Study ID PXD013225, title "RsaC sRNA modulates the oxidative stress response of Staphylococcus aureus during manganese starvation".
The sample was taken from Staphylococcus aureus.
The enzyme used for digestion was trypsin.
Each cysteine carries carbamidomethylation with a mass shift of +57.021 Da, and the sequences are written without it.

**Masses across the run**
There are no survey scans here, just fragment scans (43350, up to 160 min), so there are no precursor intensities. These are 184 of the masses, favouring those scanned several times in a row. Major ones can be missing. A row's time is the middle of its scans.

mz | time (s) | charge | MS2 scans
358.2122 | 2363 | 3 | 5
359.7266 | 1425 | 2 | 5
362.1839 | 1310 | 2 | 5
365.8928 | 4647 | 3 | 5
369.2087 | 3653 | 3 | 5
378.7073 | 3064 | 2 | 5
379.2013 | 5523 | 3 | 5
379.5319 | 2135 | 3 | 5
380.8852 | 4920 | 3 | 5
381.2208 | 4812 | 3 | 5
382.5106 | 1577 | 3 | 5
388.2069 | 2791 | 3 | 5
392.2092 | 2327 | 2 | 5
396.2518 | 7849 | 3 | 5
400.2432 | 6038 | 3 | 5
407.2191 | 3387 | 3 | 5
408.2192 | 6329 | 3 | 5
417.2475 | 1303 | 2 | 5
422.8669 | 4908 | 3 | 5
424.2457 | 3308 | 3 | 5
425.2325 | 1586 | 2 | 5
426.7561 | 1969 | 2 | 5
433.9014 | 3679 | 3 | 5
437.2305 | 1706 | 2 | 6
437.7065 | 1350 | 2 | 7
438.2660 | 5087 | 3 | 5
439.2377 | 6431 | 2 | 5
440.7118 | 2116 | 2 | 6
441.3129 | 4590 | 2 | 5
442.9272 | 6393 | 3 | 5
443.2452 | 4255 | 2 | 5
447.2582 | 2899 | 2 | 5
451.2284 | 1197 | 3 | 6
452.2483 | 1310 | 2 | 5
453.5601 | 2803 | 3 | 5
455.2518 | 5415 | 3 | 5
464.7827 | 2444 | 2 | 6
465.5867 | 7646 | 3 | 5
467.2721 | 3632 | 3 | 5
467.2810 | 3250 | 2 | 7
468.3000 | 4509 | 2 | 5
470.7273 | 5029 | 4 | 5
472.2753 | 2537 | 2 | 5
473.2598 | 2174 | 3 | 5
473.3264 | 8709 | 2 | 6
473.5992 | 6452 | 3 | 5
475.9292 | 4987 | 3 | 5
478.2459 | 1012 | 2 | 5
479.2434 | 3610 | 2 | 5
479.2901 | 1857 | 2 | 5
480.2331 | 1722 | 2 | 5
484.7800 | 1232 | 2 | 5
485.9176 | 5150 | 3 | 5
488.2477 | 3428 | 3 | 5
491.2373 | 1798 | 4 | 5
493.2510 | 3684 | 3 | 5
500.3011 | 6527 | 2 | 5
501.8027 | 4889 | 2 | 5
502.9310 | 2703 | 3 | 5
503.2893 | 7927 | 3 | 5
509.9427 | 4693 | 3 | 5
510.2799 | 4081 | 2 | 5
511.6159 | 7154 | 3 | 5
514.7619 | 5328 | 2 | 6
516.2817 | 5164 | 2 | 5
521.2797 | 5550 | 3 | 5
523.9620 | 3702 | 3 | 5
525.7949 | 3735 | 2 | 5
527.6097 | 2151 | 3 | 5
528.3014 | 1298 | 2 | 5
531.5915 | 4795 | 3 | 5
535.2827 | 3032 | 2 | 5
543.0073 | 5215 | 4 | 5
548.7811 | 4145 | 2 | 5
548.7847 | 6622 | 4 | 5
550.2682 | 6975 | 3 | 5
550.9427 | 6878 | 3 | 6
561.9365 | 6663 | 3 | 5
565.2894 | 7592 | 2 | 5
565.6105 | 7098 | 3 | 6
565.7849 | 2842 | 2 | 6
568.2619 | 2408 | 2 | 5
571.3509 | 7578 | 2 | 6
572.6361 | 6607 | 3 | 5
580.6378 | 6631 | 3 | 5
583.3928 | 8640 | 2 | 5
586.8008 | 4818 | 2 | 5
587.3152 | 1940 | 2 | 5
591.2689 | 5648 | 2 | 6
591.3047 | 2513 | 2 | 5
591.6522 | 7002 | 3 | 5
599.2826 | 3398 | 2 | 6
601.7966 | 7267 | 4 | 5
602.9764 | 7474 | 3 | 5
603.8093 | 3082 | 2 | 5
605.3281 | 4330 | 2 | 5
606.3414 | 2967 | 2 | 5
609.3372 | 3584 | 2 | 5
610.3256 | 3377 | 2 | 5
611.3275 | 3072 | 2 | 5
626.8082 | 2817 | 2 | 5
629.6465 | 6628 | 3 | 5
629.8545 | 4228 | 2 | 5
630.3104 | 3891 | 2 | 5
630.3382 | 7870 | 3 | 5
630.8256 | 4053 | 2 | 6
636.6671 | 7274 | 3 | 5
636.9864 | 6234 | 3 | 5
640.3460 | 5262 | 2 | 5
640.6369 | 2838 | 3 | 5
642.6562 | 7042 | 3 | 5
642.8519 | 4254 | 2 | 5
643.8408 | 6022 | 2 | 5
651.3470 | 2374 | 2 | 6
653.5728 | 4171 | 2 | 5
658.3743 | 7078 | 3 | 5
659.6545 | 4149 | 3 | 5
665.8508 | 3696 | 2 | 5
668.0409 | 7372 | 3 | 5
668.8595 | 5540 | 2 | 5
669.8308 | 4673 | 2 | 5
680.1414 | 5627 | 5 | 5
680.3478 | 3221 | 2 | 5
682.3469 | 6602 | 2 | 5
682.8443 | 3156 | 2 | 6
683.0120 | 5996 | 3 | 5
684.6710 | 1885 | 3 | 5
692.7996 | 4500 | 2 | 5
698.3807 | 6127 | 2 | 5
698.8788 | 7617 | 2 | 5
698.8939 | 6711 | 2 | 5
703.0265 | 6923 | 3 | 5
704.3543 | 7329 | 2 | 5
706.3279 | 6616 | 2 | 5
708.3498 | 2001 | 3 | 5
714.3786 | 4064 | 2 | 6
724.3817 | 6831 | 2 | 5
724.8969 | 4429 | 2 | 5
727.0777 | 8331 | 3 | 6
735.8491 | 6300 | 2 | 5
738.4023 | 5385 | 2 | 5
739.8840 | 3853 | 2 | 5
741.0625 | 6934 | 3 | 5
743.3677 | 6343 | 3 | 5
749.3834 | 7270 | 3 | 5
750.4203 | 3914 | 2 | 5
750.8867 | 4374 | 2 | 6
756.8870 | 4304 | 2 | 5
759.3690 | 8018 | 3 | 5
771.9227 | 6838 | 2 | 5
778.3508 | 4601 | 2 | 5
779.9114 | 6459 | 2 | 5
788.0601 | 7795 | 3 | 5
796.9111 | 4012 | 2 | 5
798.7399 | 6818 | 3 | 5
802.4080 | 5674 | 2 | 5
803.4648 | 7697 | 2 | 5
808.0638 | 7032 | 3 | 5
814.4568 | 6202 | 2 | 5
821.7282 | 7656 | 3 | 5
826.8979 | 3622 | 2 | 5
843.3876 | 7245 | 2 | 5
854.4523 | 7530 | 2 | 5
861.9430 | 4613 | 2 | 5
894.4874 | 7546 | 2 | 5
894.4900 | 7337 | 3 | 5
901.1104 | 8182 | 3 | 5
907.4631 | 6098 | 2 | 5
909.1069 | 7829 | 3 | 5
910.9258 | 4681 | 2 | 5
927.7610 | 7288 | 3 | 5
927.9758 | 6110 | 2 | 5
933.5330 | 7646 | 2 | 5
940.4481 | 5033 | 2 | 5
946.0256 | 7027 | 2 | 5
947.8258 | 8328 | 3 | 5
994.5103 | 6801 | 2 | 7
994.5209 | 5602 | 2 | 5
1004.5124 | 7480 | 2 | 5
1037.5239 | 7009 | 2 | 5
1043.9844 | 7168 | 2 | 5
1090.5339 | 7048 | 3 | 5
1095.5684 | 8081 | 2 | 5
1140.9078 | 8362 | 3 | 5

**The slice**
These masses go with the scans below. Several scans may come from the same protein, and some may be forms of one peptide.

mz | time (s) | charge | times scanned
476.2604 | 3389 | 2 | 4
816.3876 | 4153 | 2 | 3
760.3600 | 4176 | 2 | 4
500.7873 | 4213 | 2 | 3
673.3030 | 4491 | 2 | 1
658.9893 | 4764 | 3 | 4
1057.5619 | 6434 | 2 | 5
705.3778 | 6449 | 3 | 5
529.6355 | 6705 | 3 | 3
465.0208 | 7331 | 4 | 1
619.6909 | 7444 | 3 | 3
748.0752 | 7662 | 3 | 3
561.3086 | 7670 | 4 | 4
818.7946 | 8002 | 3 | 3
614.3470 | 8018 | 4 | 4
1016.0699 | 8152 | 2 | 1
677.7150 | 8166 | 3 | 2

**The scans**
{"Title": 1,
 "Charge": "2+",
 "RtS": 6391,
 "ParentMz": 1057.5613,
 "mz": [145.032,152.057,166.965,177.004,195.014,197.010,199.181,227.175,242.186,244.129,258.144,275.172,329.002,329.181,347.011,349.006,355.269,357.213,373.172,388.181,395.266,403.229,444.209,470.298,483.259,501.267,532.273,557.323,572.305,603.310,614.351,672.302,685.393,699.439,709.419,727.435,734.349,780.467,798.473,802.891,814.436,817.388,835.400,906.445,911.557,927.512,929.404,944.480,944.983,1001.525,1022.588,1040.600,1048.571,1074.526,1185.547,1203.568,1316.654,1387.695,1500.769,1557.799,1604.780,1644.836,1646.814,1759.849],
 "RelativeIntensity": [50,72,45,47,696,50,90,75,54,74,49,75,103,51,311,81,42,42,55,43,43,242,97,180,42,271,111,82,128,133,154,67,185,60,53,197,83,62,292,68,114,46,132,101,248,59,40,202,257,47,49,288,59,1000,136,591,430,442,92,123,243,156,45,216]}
Peak labels: y2 +QK (275.17), y4 +GA (403.23), y5 +E (532.27), y6 +A (603.31), y7 +M (734.35), y8 +T (835.40), y11 +PAA (1074.53), y12 +E (1203.57), y13 +I (1316.65), y14 +A (1387.70), y15 +L (1500.77), y16 +G (1557.80), y17 +S (1644.84), y18 +D (1759.85), y19(2+) +K (944.48), b2 +IL (227.18), b3 +K (355.27), b4 +D (470.30), b6 +SG (614.35), b7 +L (727.44), b8 +A (798.47), b9 +I (911.56), b10 +E (1040.60), y2-NH3 (258.14), y3-NH3 (329.18), y8-H2O (817.39), y12-H2O (1185.55), b7-H2O (709.42), b8-H2O (780.47), b10-H2O (1022.59), a2 (199.18), a7 (699.44), internal LK (242.19), internal KD (244.13), internal LKD (357.21), internal DSGL (373.17), internal KDSG (388.18), y19(2+) 13C (944.98)
Sequences that fit: {"ILKDSGLAIEPAATMAEGAQK": "99%"}

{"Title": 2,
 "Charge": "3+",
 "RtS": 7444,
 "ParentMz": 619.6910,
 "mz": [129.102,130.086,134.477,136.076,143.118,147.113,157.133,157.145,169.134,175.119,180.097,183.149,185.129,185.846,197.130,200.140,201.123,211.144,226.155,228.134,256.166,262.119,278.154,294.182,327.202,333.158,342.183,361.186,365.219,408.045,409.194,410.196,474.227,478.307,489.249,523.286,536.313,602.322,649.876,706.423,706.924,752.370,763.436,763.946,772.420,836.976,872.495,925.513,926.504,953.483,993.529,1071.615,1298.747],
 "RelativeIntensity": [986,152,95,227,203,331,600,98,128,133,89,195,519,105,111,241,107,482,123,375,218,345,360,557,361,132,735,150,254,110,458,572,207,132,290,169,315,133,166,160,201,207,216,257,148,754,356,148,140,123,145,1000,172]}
Peak labels: y1 +K (147.11), y10 (1071.62), y10(2+) (536.31), y12 +NI (1298.75), y12(2+) (649.88), y13(2+) +I (706.42), y14(2+) +N (763.44), y15(2+) +F (836.98), y16(2+) +A (872.50), b2 +IA (185.13), y1-H2O (129.10), y1-NH3 (130.09), y2-H2O (200.14), y2-NH3 (201.12), a2 (157.13), internal AFN (333.16), internal FNIN (489.25), y13(2+) 13C (706.92)
Sequences that fit: {"IAFNINIPKESVNKAAK": "90%"}

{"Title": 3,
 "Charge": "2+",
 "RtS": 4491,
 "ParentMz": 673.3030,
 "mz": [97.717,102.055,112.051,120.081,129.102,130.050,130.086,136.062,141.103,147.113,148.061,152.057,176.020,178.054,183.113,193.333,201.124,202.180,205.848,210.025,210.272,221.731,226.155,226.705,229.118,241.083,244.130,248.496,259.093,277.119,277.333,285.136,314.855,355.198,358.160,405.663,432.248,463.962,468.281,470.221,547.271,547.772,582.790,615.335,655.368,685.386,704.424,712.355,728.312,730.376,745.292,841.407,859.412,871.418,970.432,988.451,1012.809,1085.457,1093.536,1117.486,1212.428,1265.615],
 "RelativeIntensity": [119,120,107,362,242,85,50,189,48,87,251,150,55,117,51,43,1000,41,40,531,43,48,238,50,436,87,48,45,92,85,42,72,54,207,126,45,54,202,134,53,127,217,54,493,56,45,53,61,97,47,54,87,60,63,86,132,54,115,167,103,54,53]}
Peak labels: y1 +E (148.06), y5 (615.34), y6 +D (730.38), y7 +E (859.41), y8 +E (988.45), y9 +E (1117.49), b2 +DL (229.12), b3 +E (358.16), b9 (1085.46), y1-H2O (130.05), y6-H2O (712.36), y7-H2O (841.41), y8-H2O (970.43), a2 (201.12), internal PKE (355.20), internal PKEI (468.28), internal EDPK (470.22), Imm-E (102.06)
Sequences that fit: {"DLEEEDPKEIE": "99%"}

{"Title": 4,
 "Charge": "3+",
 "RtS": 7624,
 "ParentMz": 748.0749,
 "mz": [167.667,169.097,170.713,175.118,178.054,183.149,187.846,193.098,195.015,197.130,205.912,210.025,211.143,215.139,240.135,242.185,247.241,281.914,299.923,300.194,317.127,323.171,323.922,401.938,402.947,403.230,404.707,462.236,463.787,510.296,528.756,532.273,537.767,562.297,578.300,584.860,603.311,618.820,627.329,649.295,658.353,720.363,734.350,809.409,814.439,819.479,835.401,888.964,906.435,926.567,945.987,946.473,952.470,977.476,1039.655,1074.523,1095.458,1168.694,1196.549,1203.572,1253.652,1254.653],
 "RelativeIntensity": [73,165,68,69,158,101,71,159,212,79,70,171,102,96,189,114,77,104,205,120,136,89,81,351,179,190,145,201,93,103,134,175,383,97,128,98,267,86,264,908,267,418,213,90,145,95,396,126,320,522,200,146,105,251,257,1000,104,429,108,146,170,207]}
Compared with scan 1, the neutral mass is about 128.09 Da heavier. Shared peaks include that scan's y4, y5, y6, y7, y8, y11 and y12. Shifted by that mass: that scan's b8 to 926.57 (b9 here), b9 to 1039.66 (b10 here), b10 to 1168.69 (b11 here).
Peak labels: y4 (403.23), y5 +E (532.27), y6 +A (603.31), y7 +M (734.35), y8 +T (835.40), y9 +A (906.44), y10 +A (977.48), y11 +P (1074.52), y11(2+) (537.77), y12 +E (1203.57), b2 +KI (242.19), b9 (926.57), b9(2+) (463.79), b10 +I (1039.66), b11 +E (1168.69), y11-H2O(2+) (528.76), internal PA (169.10), internal PAA (240.14)
Sequences that fit: {"KILKDSGLAIEPAATMAEGAQK": "99%"}

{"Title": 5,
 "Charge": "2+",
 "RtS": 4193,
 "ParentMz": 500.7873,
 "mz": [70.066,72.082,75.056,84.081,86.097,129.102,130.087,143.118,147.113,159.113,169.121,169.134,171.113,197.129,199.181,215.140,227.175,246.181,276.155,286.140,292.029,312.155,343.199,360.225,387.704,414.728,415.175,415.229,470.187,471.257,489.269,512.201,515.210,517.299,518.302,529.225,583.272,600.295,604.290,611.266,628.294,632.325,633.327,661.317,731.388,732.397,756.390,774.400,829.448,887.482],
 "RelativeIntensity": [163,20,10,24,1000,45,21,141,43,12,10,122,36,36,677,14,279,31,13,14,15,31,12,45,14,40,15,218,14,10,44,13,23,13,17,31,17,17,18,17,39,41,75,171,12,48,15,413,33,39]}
Peak labels: y1 +K (147.11), y2 +V (246.18), y3 +N (360.23), y4 +E (489.27), y5 +D (604.29), y6 +G (661.32), y7 +L (774.40), y7(2+) (387.70), y8 +I (887.48), b2 +II (227.18), y1-H2O (129.10), y1-NH3 (130.09), y3-NH3 (343.20), y4-H2O (471.26), y7-H2O (756.39), a2 (199.18), internal LG-CO (143.12), internal LG (171.11), internal LGD (286.14), Imm-V (72.08), Imm-K-NH3 (84.08), Imm-L/I (86.10)
Sequences that fit: {"IILGDENVK": "99%"}

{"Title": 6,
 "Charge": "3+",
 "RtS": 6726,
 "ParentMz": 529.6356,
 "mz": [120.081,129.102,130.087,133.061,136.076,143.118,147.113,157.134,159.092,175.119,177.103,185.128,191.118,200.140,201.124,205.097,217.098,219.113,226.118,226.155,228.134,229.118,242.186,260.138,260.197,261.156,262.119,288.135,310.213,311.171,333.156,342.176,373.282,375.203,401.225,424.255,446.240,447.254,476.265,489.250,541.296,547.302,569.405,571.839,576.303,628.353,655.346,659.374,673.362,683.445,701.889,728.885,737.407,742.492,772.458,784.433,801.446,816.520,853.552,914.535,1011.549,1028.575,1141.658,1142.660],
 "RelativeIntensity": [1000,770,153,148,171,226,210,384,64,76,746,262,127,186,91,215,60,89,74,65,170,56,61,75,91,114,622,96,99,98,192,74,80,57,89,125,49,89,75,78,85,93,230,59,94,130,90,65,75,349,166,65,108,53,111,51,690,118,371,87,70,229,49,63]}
Compared with scan 2, the neutral mass is about 270.17 Da lighter. The peaks in common include scan 2's b2 and y1. Moved by the same mass, divided by the ion's charge: that scan's y10 to 801.45 (y7 here), y10(2+) to 401.23 (y7(2+) here), y12 to 1028.58 (y9 here), y14(2+) to 628.35 (y11(2+) here), y15(2+) to 701.89 (y12(2+) here).
Peak labels: y1 +K (147.11), y2 +N (261.16), y4 +SV (447.25), y5 +E (576.30), y7 +PK (801.45), y7(2+) (401.23), y8 +I (914.54), y9 +N (1028.58), y10 +I (1141.66), y11(2+) +N (628.35), y12(2+) +F (701.89), y13(2+) +A (737.41), b2 +IA (185.13), b4 +FN (446.24), b6 +IN (673.36), y1-H2O (129.10), y1-NH3 (130.09), y9-NH3 (1011.55), a2 (157.13), internal AFN (333.16), internal NIN (342.18), internal FNI (375.20), internal PKESV (541.30), internal PKESVN (655.35), Imm-F (120.08), y10 13C (1142.66)
Sequences that fit: {"IAFNINIPKESVNK": "99%"}

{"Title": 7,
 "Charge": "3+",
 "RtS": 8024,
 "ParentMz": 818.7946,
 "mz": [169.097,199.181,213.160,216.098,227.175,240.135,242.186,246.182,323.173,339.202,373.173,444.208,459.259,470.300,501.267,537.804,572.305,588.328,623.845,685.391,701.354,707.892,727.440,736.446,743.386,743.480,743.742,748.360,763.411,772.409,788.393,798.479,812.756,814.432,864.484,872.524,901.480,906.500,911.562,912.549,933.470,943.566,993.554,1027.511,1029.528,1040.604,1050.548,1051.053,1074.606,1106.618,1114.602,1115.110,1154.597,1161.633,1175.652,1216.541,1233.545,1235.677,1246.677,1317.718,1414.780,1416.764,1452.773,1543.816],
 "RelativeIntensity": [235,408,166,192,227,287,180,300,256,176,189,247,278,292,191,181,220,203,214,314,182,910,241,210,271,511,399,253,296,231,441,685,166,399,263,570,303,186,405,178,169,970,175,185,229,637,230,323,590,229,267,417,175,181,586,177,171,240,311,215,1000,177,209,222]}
Against scan 1, the neutral mass is about 340.25 Da heavier. Shared peaks include scan 1's b2, b4, b7, b8, b9 and b10. Moved by the same mass: that scan's y4 to 743.48 (y7 here), y5 to 872.52 (y8 here), y6 to 943.57 (y9 here), y7 to 1074.61 (y10 here), y8 to 1175.65 (y11 here).
Peak labels: y2 +VK (246.18), y7 (743.48), y8 +E (872.52), y9 +A (943.57), y10 +M (1074.61), y10(2+) (537.80), y11 +T (1175.65), y11(2+) (588.33), y12 +A (1246.68), y12(2+) (623.85), y13 +A (1317.72), y14 +P (1414.78), y14(2+) (707.89), y15 +E (1543.82), y15(2+) (772.41), y17(2+) +AI (864.48), y21(2+) (1050.55), y22(2+) +K (1114.60), b2 +IL (227.18), b4 +KD (470.30), b7 +SGL (727.44), b8 +A (798.48), b9 +I (911.56), b10 +E (1040.60), y15-H2O(2+) (763.41), a2 (199.18), internal PA (169.10), internal IV (213.16), internal PAA (240.14), internal LK (242.19), internal DSGL (373.17), y21(2+) 13C (1051.05), y22(2+) 13C (1115.11)
Sequences that fit: {"ILKDSGLAIEPAATMAEGAQKIVK": "99%"}

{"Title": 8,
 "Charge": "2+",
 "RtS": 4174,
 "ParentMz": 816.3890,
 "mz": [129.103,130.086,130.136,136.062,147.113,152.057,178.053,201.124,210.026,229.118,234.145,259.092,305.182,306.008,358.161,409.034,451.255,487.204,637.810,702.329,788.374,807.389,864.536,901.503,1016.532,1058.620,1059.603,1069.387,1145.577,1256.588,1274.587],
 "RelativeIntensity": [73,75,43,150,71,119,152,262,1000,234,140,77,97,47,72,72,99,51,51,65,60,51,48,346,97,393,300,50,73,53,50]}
Against scan 3, this peptide measures about 286.17 Da heavier. The peaks in common include that scan's b2 and b3. Moved by the same mass: scan 3's y5 to 901.50 (y8 here), y6 to 1016.53 (y9 here), y7 to 1145.58 (y10 here).
Peak labels: y1 +K (147.11), y2 +S (234.15), y3 +A (305.18), y8 (901.50), y8(2+) (451.26), y9 +D (1016.53), y10 +E (1145.58), y11(2+) +E (637.81), y12(2+) +E (702.33), b2 +DL (229.12), b3 +E (358.16), b4 +E (487.20), y1-H2O (129.10), y1-NH3 (130.09), y11-H2O (1256.59), a2 (201.12), prec-H2O(2+) (807.39), internal EE (259.09)
Sequences that fit: {"DLEEEDPKEIEASK": "99%"}

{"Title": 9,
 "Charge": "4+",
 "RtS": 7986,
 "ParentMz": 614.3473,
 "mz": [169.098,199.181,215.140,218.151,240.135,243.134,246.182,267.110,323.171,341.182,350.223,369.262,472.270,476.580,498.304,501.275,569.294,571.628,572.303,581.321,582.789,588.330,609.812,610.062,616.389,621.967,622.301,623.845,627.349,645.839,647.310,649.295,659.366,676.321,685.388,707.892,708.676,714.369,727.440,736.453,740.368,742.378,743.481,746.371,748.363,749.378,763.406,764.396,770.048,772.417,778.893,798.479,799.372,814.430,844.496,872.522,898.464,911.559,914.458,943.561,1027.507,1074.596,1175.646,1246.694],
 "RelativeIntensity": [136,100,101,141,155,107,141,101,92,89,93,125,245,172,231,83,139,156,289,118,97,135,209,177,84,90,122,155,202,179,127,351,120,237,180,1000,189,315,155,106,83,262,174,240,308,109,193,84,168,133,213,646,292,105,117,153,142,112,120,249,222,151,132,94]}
The same neutral mass as scan 7, in a different charge state. The peaks in common include scan 7's y9, y10, y11, y11(2+), y12, y12(2+), y14(2+) and y15(2+).
Peak labels: y2 +VK (246.18), y7 (743.48), y8 +E (872.52), y9 +A (943.56), y10 +M (1074.60), y11 +T (1175.65), y11(2+) (588.33), y12 +A (1246.69), y12(2+) (623.85), y13(2+) +A (659.37), y14(2+) +P (707.89), y14(3+) (472.27), y15(2+) +E (772.42), b7 (727.44), b8 +A (798.48), b9 +I (911.56), y15-H2O(2+) (763.41), a2 (199.18), internal PAA (240.14), internal PAAT (341.18)
Sequences that fit: {"ILKDSGLAIEPAATMAEGAQKIVK": "99%"}

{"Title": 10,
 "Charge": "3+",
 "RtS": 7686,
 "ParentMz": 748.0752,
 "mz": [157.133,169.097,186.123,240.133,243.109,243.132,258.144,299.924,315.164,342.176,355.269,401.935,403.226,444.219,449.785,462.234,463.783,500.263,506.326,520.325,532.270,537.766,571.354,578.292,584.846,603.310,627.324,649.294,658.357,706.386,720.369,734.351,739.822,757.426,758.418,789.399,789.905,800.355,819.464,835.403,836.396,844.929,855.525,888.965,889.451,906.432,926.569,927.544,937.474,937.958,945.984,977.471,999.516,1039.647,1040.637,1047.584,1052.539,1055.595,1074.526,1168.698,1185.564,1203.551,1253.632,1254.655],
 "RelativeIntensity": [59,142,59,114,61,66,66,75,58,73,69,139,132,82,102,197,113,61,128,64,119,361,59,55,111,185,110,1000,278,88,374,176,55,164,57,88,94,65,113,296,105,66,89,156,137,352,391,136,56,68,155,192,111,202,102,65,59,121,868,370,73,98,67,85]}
Same precursor as scan 4. Recurring here: that scan's y6, y7, y8, y9, y10, y11, y11(2+) and y12.
Peak labels: y4 (403.23), y5 +E (532.27), y6 +A (603.31), y7 +M (734.35), y8 +T (835.40), y9 +A (906.43), y10 +A (977.47), y11 +P (1074.53), y11(2+) (537.77), y12 +E (1203.55), b3 +KIL (355.27), b8 (855.53), b9 +A (926.57), b9(2+) (463.78), b10 +I (1039.65), b10(2+) (520.33), b11 +E (1168.70), b11(2+) (584.85), y2-NH3 (258.14), y12-H2O (1185.56), internal PA (169.10), internal PAA (240.13), internal IE (243.13)
Sequences that fit: {"KILKDSGLAIEPAATMAEGAQK": "99%"}

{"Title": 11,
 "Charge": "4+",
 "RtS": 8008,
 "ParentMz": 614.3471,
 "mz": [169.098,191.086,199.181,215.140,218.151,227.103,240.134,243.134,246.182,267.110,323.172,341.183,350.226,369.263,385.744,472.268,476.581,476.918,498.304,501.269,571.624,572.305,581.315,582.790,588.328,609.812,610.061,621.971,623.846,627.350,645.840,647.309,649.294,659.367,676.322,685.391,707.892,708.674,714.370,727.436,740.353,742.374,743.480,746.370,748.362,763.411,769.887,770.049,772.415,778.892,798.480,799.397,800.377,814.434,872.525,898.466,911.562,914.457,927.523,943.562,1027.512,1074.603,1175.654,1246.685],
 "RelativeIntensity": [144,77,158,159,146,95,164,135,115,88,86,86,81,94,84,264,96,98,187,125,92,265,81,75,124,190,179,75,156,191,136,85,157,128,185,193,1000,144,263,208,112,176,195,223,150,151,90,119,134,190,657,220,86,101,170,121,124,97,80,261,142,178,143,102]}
The same precursor as scan 9 and at about the same time. Recurring here: scan 9's y11, y11(2+), y12, y12(2+), y13(2+), y14(2+), y14(3+) and y15(2+).
Peak labels: y2 +VK (246.18), y7 (743.48), y8 +E (872.53), y9 +A (943.56), y10 +M (1074.60), y11 +T (1175.65), y11(2+) (588.33), y12 +A (1246.69), y12(2+) (623.85), y13(2+) +A (659.37), y14(2+) +P (707.89), y14(3+) (472.27), y15(2+) +E (772.42), b7 (727.44), b8 +A (798.48), b9 +I (911.56), y15-H2O(2+) (763.41), a2 (199.18), internal PA (169.10), internal IE-CO (215.14), internal EP (227.10), internal PAA (240.13), internal IE (243.13), internal PAAT (341.18)
Sequences that fit: {"ILKDSGLAIEPAATMAEGAQKIVK": "99%"}

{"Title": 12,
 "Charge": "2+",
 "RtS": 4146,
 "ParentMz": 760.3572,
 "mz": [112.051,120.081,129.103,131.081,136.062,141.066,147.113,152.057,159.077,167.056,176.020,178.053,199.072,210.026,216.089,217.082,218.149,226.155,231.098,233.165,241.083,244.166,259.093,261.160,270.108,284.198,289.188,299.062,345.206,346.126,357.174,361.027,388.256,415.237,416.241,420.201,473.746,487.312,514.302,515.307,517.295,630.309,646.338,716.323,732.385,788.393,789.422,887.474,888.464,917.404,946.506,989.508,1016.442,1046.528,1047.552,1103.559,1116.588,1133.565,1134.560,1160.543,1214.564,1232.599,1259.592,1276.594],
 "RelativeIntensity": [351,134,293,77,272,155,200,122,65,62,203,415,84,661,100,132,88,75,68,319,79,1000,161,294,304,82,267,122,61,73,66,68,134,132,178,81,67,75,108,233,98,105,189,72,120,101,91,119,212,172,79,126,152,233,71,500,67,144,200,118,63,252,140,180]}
Peak labels: y1 +K (147.11), y2 +A (218.15), y3 +A (289.19), y4 +V (388.26), y5 +E (517.30), y6 +E (646.34), y8 +EI (888.46), y9 +T (989.51), y10 +G (1046.53), y11 +G (1103.56), y12 +E (1232.60), b2 +AS (159.08), y1-H2O (129.10), y14-NH3(2+) (716.32), b2-H2O (141.07), b3-H2O (270.11), a2 (131.08), internal SEE (346.13)
Sequences that fit: {"ASEEGGTEIEEVAAK": "99%"}

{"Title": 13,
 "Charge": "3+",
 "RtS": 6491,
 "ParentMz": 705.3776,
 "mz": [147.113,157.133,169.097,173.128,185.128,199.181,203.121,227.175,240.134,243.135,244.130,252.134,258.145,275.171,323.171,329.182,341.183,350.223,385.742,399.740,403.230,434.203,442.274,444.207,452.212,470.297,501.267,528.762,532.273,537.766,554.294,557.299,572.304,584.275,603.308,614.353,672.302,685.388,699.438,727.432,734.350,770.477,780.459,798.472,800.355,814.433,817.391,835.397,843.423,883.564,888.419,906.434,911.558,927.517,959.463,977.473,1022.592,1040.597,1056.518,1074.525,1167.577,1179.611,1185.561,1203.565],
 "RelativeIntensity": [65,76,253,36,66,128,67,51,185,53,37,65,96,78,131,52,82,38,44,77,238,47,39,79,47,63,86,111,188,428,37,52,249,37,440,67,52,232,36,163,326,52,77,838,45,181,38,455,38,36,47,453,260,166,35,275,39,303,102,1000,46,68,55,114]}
Same neutral mass as scan 1, in a different charge state, but 2 min later. Recurring here: scan 1's y2, y4, y5, y6, y7, y8, y11 and y12.
Peak labels: y1 +K (147.11), y2 +Q (275.17), y4 +GA (403.23), y5 +E (532.27), y6 +A (603.31), y7 +M (734.35), y8 +T (835.40), y9 +A (906.43), y10 +A (977.47), y11 +P (1074.53), y11(2+) (537.77), y12 +E (1203.57), b2 +IL (227.18), b4 +KD (470.30), b6 +SG (614.35), b7 +L (727.43), b8 +A (798.47), b8(2+) (399.74), b9 +I (911.56), b10 +E (1040.60), y2-NH3 (258.15), y3-NH3 (329.18), y8-H2O (817.39), y9-H2O (888.42), y10-H2O (959.46), y11-H2O (1056.52), y11-H2O(2+) (528.76), y12-H2O (1185.56), b8-H2O (780.46), b10-H2O (1022.59), a2 (199.18), a7 (699.44), a8 (770.48), a9 (883.56), internal LA-CO (157.13), internal PA (169.10), internal LA (185.13), internal PAA (240.13), internal IE (243.14), internal KD (244.13), internal PAAT (341.18)
Sequences that fit: {"ILKDSGLAIEPAATMAEGAQK": "99%"}

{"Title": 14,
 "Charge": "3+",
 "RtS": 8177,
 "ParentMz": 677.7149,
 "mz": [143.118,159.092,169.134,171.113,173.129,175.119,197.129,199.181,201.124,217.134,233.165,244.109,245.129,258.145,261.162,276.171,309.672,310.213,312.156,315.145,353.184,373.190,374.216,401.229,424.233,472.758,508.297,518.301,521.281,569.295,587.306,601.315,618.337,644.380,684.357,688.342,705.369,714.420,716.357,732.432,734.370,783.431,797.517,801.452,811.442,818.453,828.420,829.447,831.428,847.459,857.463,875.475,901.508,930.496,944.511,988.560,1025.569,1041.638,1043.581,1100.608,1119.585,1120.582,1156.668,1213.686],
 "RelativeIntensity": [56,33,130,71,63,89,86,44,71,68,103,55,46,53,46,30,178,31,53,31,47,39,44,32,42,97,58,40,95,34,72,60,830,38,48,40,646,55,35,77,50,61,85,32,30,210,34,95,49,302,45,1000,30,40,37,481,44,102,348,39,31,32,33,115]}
Peak labels: y1 +R (175.12), y3 +QA (374.22), y4 +F (521.28), y5 +P (618.34), y5(2+) (309.67), y6 +S (705.37), y6(2+) (353.18), y7 +L (818.45), y8 +G (875.48), y9 +I (988.56), b2 +IF (261.16), b4 +KE (518.30), b6 +TI (732.43), b7 +D (847.46), b7(2+) (424.23), b8 +P (944.51), b8(2+) (472.76), b9 +V (1043.58), b10 +I (1156.67), b11 +G (1213.69), y5-NH3 (601.32), y6-NH3 (688.34), y8-H2O (857.46), b6-H2O (714.42), b7-H2O (829.45), b9-H2O (1025.57), a2 (233.17), internal IG-CO (143.12), internal PV-CO (169.13), internal IG (171.11), internal LS-CO (173.13), internal PV (197.13), internal LS (201.12), internal PF-CO (217.13), internal PF (245.13), internal KE (258.15), internal FK (276.17), internal PVI (310.21), internal DPV (312.16), internal PFQ (373.19)
Sequences that fit: {"IFKETIDPVIGLSPFQAR": "99%"}

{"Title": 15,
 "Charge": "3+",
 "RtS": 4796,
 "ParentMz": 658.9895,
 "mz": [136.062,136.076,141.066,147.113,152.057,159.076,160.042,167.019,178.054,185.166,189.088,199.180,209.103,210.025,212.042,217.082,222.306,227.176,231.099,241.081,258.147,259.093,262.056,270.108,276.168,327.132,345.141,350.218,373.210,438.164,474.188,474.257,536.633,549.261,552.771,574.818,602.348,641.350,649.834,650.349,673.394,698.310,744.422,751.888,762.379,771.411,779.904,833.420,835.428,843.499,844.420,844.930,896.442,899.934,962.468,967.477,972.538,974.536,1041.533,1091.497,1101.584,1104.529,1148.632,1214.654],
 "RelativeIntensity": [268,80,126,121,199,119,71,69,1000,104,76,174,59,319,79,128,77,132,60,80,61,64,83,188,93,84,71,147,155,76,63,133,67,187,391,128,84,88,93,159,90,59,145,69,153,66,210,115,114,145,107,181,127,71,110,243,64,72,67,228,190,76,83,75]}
Relative to scan 12, this peptide measures about 455.25 Da heavier. The peaks in common include scan 12's b2 and y1. Moved by the same mass: scan 12's y2 to 673.39 (y6 here), y3 to 744.42 (y7 here), y4 to 843.50 (y8 here), y5 to 972.54 (y9 here), y6 to 1101.58 (y10 here).
Peak labels: y1 +K (147.11), y3 +PE (373.21), y4 +T (474.26), y5 +K (602.35), y6 +A (673.39), y7 +A (744.42), y8 +V (843.50), y9 +E (972.54), y10 +E (1101.58), y11 +I (1214.65), y15(2+) (779.90), y16(2+) +E (844.42), b2 +AS (159.08), b5 +EEG (474.19), y2-H2O (258.15), y16-H2O(2+) (835.43), y17-H2O(2+) (899.93), b2-H2O (141.07), b3-H2O (270.11), internal EGGT (345.14)
Sequences that fit: {"ASEEGGTEIEEVAAKTPEK": "99%"}

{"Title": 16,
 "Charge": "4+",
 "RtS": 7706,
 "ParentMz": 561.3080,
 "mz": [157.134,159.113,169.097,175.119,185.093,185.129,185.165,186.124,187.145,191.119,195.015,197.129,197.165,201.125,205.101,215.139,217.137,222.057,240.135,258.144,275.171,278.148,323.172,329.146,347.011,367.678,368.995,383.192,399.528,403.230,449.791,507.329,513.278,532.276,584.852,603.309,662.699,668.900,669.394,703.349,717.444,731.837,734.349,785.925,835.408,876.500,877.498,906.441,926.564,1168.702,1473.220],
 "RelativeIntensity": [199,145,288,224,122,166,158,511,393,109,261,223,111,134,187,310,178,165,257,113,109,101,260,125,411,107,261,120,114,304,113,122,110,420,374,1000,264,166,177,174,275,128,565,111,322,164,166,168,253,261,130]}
Same neutral mass as scan 4, at another charge. Recurring here: that scan's b9, b11, y4, y5, y6, y7, y8 and y9.
Peak labels: y2 +QK (275.17), y4 +GA (403.23), y5 +E (532.28), y6 +A (603.31), y7 +M (734.35), y7(2+) (367.68), y8 +T (835.41), y9 +A (906.44), b9 (926.56), b11 +IE (1168.70), b11(2+) (584.85), b13(2+) +PA (668.90), y2-NH3 (258.14), internal PAA (240.14), internal AEGA (329.15)
Sequences that fit: {"KILKDSGLAIEPAATMAEGAQK": "90%"}

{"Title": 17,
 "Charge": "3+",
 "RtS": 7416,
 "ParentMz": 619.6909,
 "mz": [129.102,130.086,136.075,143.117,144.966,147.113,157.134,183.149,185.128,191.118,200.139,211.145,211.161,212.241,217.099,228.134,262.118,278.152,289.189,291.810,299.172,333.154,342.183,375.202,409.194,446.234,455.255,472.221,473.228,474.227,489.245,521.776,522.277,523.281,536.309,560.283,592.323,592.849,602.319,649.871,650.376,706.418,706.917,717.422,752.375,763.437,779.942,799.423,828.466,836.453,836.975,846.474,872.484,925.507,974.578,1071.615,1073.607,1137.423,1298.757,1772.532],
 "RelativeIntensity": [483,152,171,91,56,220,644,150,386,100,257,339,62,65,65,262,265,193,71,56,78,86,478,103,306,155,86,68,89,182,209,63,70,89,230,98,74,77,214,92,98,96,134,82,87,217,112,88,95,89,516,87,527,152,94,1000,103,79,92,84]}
The same precursor as scan 2 and at about the same time. Shared peaks include scan 2's y10, y10(2+), y12, y12(2+), y13(2+), y14(2+), y15(2+) and y16(2+).
Peak labels: y1 +K (147.11), y3 +AA (289.19), y7 (717.42), y8 +E (846.47), y9 +K (974.58), y10 +P (1071.62), y10(2+) (536.31), y11(2+) +I (592.85), y12 +N (1298.76), y12(2+) (649.87), y13(2+) +I (706.42), y14(2+) +N (763.44), y15(2+) +F (836.98), y16(2+) +A (872.48), b2 +IA (185.13), b4 +FN (446.23), y1-H2O (129.10), y1-NH3 (130.09), y2-H2O (200.14), y8-H2O (828.47), a2 (157.13), internal IP-CO (183.15), internal IP (211.15), internal NI (228.13), internal FN (262.12), internal AFN (333.15), internal FNI (375.20), internal FNIN (489.25), y12(2+) 13C (650.38), y13(2+) 13C (706.92)
Sequences that fit: {"IAFNINIPKESVNKAAK": "99%"}

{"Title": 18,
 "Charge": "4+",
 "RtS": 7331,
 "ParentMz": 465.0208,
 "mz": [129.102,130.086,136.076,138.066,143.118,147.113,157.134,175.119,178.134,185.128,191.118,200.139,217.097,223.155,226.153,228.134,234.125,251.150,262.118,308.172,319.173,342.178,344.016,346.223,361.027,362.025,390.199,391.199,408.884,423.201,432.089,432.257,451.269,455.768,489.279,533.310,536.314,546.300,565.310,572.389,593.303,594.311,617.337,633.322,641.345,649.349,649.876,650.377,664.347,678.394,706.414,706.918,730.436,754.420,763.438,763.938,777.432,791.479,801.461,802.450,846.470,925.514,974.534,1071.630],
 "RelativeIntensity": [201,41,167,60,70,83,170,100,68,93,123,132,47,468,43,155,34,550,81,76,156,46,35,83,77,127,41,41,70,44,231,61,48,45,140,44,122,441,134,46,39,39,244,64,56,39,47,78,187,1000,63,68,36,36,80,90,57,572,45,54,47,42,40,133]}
Same neutral mass as scan 2, at another charge, but 2 min earlier. Recurring here: scan 2's b2, y1, y10(2+), y12(2+), y13(2+) and y14(2+).
Peak labels: y1 +K (147.11), y8 (846.47), y10(2+) +PK (536.31), y12(2+) +NI (649.88), y13(2+) +I (706.41), y14(2+) +N (763.44), b2 +IA (185.13), y1-H2O (129.10), y1-NH3 (130.09), y2-H2O (200.14), a2 (157.13), y13(2+) 13C (706.92), y14(2+) 13C (763.94)
Sequences that fit: {"IAFNINIPKESVNKAAK": "90%"}

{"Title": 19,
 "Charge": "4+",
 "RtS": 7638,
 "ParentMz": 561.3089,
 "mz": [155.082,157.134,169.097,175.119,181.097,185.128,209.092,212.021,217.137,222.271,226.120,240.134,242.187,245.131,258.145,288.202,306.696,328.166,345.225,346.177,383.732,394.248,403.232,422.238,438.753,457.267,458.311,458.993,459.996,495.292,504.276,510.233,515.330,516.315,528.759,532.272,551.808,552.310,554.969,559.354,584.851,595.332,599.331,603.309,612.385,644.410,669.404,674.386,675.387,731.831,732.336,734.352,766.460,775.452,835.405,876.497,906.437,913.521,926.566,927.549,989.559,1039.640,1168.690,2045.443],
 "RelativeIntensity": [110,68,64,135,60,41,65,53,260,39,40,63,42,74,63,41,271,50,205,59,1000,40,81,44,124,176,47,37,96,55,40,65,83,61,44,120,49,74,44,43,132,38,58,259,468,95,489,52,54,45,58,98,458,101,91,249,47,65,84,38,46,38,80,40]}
Same neutral mass as scan 10, in a different charge state. The peaks in common include scan 10's b11, b11(2+), y4, y5, y6, y7, y8 and y9.
Peak labels: y4 (403.23), y5 +E (532.27), y6 +A (603.31), y7 +M (734.35), y8 +T (835.41), y9 +A (906.44), b2 +KI (242.19), b9 (926.57), b10 +I (1039.64), b11 +E (1168.69), b11(2+) (584.85), y2-NH3 (258.15), y11-H2O(2+) (528.76)
Sequences that fit: {"KILKDSGLAIEPAATMAEGAQK": "90%"}

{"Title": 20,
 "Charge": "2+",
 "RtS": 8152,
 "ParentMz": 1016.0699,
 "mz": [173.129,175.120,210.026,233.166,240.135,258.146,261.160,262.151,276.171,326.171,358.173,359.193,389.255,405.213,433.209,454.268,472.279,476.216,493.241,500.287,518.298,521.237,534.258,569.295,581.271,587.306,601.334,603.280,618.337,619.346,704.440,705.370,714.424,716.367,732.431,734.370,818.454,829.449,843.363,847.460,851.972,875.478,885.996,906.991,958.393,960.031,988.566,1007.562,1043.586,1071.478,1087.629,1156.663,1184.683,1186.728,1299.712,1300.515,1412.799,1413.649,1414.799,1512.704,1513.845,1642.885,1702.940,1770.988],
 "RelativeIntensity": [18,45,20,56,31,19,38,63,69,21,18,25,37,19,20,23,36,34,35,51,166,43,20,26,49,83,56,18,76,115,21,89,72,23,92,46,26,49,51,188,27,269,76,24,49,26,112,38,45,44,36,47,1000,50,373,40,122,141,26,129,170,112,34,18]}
The same neutral mass as scan 14, in a different charge state and at about the same time. Shared peaks include scan 14's b9, b10, y1, y5, y6, y7, y8 and y9.
Peak labels: y1 +R (175.12), y5 (618.34), y6 +S (705.37), y7 +L (818.45), y8 +G (875.48), y9 +I (988.57), y10 +V (1087.63), y11 +P (1184.68), y12 +D (1299.71), y13 +I (1412.80), y14 +T (1513.85), y15 +E (1642.89), y16 +K (1770.99), y16(2+) (886.00), b2 +IF (261.16), b3 +K (389.26), b4 +E (518.30), b5 +T (619.35), b6 +I (732.43), b7 +D (847.46), b9 +PV (1043.59), b10 +I (1156.66), b4-H2O (500.29), b5-H2O (601.33), b6-H2O (714.42), a2 (233.17), a6 (704.44), prec-NH3(2+) (1007.56), internal KE-H2O (240.14), internal KE (258.15), internal FK (276.17), internal IDP (326.17), internal KET (359.19), internal FKE (405.21), internal KETI (472.28)
Sequences that fit: {"IFKETIDPVIGLSPFQAR": "99%"}
Probably mixed in: YGSNVVLNDIDFDFGDSR, 2+, precursor 1016.97. Ions: y2 (262.15), b5 (521.24), y5 (581.27), y7 (843.36), y8 (958.39), y9 (1071.48), y13 (1512.70)

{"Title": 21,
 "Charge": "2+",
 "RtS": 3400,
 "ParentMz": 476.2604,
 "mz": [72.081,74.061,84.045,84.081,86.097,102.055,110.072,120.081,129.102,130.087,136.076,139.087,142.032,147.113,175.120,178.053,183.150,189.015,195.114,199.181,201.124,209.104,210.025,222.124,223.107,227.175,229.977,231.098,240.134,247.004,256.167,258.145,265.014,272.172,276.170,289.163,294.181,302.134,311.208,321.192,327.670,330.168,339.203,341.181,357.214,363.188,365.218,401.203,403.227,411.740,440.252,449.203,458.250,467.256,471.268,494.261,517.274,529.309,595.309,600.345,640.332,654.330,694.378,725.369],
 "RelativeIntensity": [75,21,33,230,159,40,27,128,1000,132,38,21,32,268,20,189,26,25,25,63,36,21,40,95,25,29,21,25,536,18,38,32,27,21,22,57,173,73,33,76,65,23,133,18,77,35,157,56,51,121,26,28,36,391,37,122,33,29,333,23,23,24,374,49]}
Peak labels: y1 +K (147.11), y2 +F (294.18), y3 +A (365.22), y4 +E (494.26), y5 +T (595.31), y6 +V (694.38), y7(2+) +K (411.74), b2 +EK (258.15), b3 +V (357.21), y1-H2O (129.10), y1-NH3 (130.09), y2-H2O (276.17), y7-NH3(2+) (403.23), b2-H2O (240.13), b3-H2O (339.20), b4-H2O (440.25), b6-H2O (640.33), a1 (102.06), prec-H2O(2+) (467.26), internal VT (201.12), internal TE (231.10), internal TEA (302.13), internal VTE (330.17), internal VTEA (401.20), internal TEAF (449.20), Imm-V (72.08), Imm-T (74.06), Imm-E-H2O (84.05), Imm-K-NH3 (84.08), Imm-F (120.08)
Sequences that fit: {"EKVTEAFK": "99%"}

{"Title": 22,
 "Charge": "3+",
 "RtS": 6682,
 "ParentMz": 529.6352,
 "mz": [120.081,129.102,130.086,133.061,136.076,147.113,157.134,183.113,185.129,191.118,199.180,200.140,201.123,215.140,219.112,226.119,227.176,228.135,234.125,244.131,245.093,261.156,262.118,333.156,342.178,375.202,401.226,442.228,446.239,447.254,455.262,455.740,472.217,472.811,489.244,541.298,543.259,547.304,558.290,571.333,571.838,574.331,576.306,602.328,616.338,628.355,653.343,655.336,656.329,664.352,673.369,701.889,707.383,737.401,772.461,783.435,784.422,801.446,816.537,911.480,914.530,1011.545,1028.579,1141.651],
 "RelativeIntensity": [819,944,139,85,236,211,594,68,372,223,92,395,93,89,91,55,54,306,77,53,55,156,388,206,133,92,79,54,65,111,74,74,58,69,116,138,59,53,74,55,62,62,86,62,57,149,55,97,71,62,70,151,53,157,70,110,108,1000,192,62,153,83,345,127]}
The same precursor as scan 6. The peaks in common include scan 6's y7, y7(2+), y8, y9, y10, y11(2+), y12(2+) and y13(2+).
Peak labels: y1 +K (147.11), y2 +N (261.16), y4 +SV (447.25), y5 +E (576.31), y7 +PK (801.45), y7(2+) (401.23), y8 +I (914.53), y9 +N (1028.58), y10 +I (1141.65), y10(2+) (571.33), y11(2+) +N (628.36), y12(2+) +F (701.89), y13(2+) +A (737.40), b2 +IA (185.13), b4 +FN (446.24), b6 +IN (673.37), y1-H2O (129.10), y1-NH3 (130.09), y2-NH3 (244.13), y5-H2O (558.29), y7-H2O (783.44), y7-NH3 (784.42), y9-NH3 (1011.55), a2 (157.13), internal AF-CO (191.12), internal NI-CO (200.14), internal AF (219.11), internal NI (228.14), internal FN-CO (234.13), internal FN (262.12), internal AFN (333.16), internal NIN (342.18), internal FNI (375.20), internal PKES (442.23), internal NINI (455.26), internal FNIN (489.24), internal PKESV (541.30), Imm-F (120.08), y10(2+) 13C (571.84)
Sequences that fit: {"IAFNINIPKESVNK": "99%"}

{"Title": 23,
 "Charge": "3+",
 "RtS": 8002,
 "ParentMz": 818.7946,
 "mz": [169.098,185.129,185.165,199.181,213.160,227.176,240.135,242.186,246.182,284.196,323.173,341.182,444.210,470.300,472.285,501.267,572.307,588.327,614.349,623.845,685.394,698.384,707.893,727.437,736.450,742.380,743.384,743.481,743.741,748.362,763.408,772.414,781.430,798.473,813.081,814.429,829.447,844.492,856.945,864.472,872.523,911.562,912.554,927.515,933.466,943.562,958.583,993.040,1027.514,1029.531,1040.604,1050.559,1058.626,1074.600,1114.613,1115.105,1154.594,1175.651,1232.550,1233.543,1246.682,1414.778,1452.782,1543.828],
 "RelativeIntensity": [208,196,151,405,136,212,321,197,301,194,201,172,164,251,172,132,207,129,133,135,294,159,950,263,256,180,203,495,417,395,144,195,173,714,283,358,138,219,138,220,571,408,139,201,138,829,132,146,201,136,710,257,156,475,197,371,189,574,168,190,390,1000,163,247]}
The same precursor as scan 7 and at about the same time. The peaks in common include that scan's y12(2+), y14, y14(2+), y15, y15(2+), y17(2+), y21(2+) and y22(2+).
Peak labels: y2 +VK (246.18), y7 (743.48), y8 +E (872.52), y9 +A (943.56), y9(2+) (472.29), y10 +M (1074.60), y11 +T (1175.65), y11(2+) (588.33), y12 +A (1246.68), y12(2+) (623.85), y14 +PA (1414.78), y14(2+) (707.89), y15 +E (1543.83), y15(2+) (772.41), y17(2+) +AI (864.47), y20(2+) +SGL (993.04), y21(2+) +D (1050.56), y22(2+) +K (1114.61), b2 +IL (227.18), b4 +KD (470.30), b6 +SG (614.35), b7 +L (727.44), b8 +A (798.47), b9 +I (911.56), b10 +E (1040.60), y15-H2O(2+) (763.41), a2 (199.18), internal PA (169.10), internal LA (185.13), internal IV-CO (185.17), internal IV (213.16), internal PAA (240.14), internal LK (242.19), internal PAAT (341.18)
Sequences that fit: {"ILKDSGLAIEPAATMAEGAQKIVK": "99%"}

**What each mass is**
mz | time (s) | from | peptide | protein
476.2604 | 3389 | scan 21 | EKVTEAFK | sucC
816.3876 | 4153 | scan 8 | DLEEEDPKEIEASK | sucC
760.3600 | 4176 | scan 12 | ASEEGGTEIEEVAAK | sucC
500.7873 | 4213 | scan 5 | IILGDENVK | sucC
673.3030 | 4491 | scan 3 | DLEEEDPKEIE | sucC
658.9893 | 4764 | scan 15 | ASEEGGTEIEEVAAKTPEK | sucC
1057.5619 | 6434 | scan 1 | ILKDSGLAIEPAATMAEGAQK | sucC
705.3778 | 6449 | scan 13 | ILKDSGLAIEPAATMAEGAQK | sucC
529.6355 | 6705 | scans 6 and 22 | IAFNINIPKESVNK | sucC
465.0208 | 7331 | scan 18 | IAFNINIPKESVNKAAK | sucC
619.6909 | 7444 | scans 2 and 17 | IAFNINIPKESVNKAAK | sucC
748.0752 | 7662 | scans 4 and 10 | KILKDSGLAIEPAATMAEGAQK | sucC
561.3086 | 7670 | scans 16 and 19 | KILKDSGLAIEPAATMAEGAQK | sucC
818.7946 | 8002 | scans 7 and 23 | ILKDSGLAIEPAATMAEGAQKIVK | sucC
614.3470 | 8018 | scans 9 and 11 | ILKDSGLAIEPAATMAEGAQKIVK | sucC
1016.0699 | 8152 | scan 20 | IFKETIDPVIGLSPFQAR | sucC
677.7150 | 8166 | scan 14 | IFKETIDPVIGLSPFQAR | sucC

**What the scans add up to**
- Scans 1, 2, 3, 4, 5, 6, 7, 8, 9, 10, 11, 12, 13, 14, 15, 16, 17, 18, 19, 20, 21, 22 and 23: 12 peptides of Succinate--CoA ligase [ADP-forming] subunit beta (sucC, P66871). These scans cover residues 125-161, 163-179, 234-247, 296-312 and 359-383 of its 388 residues.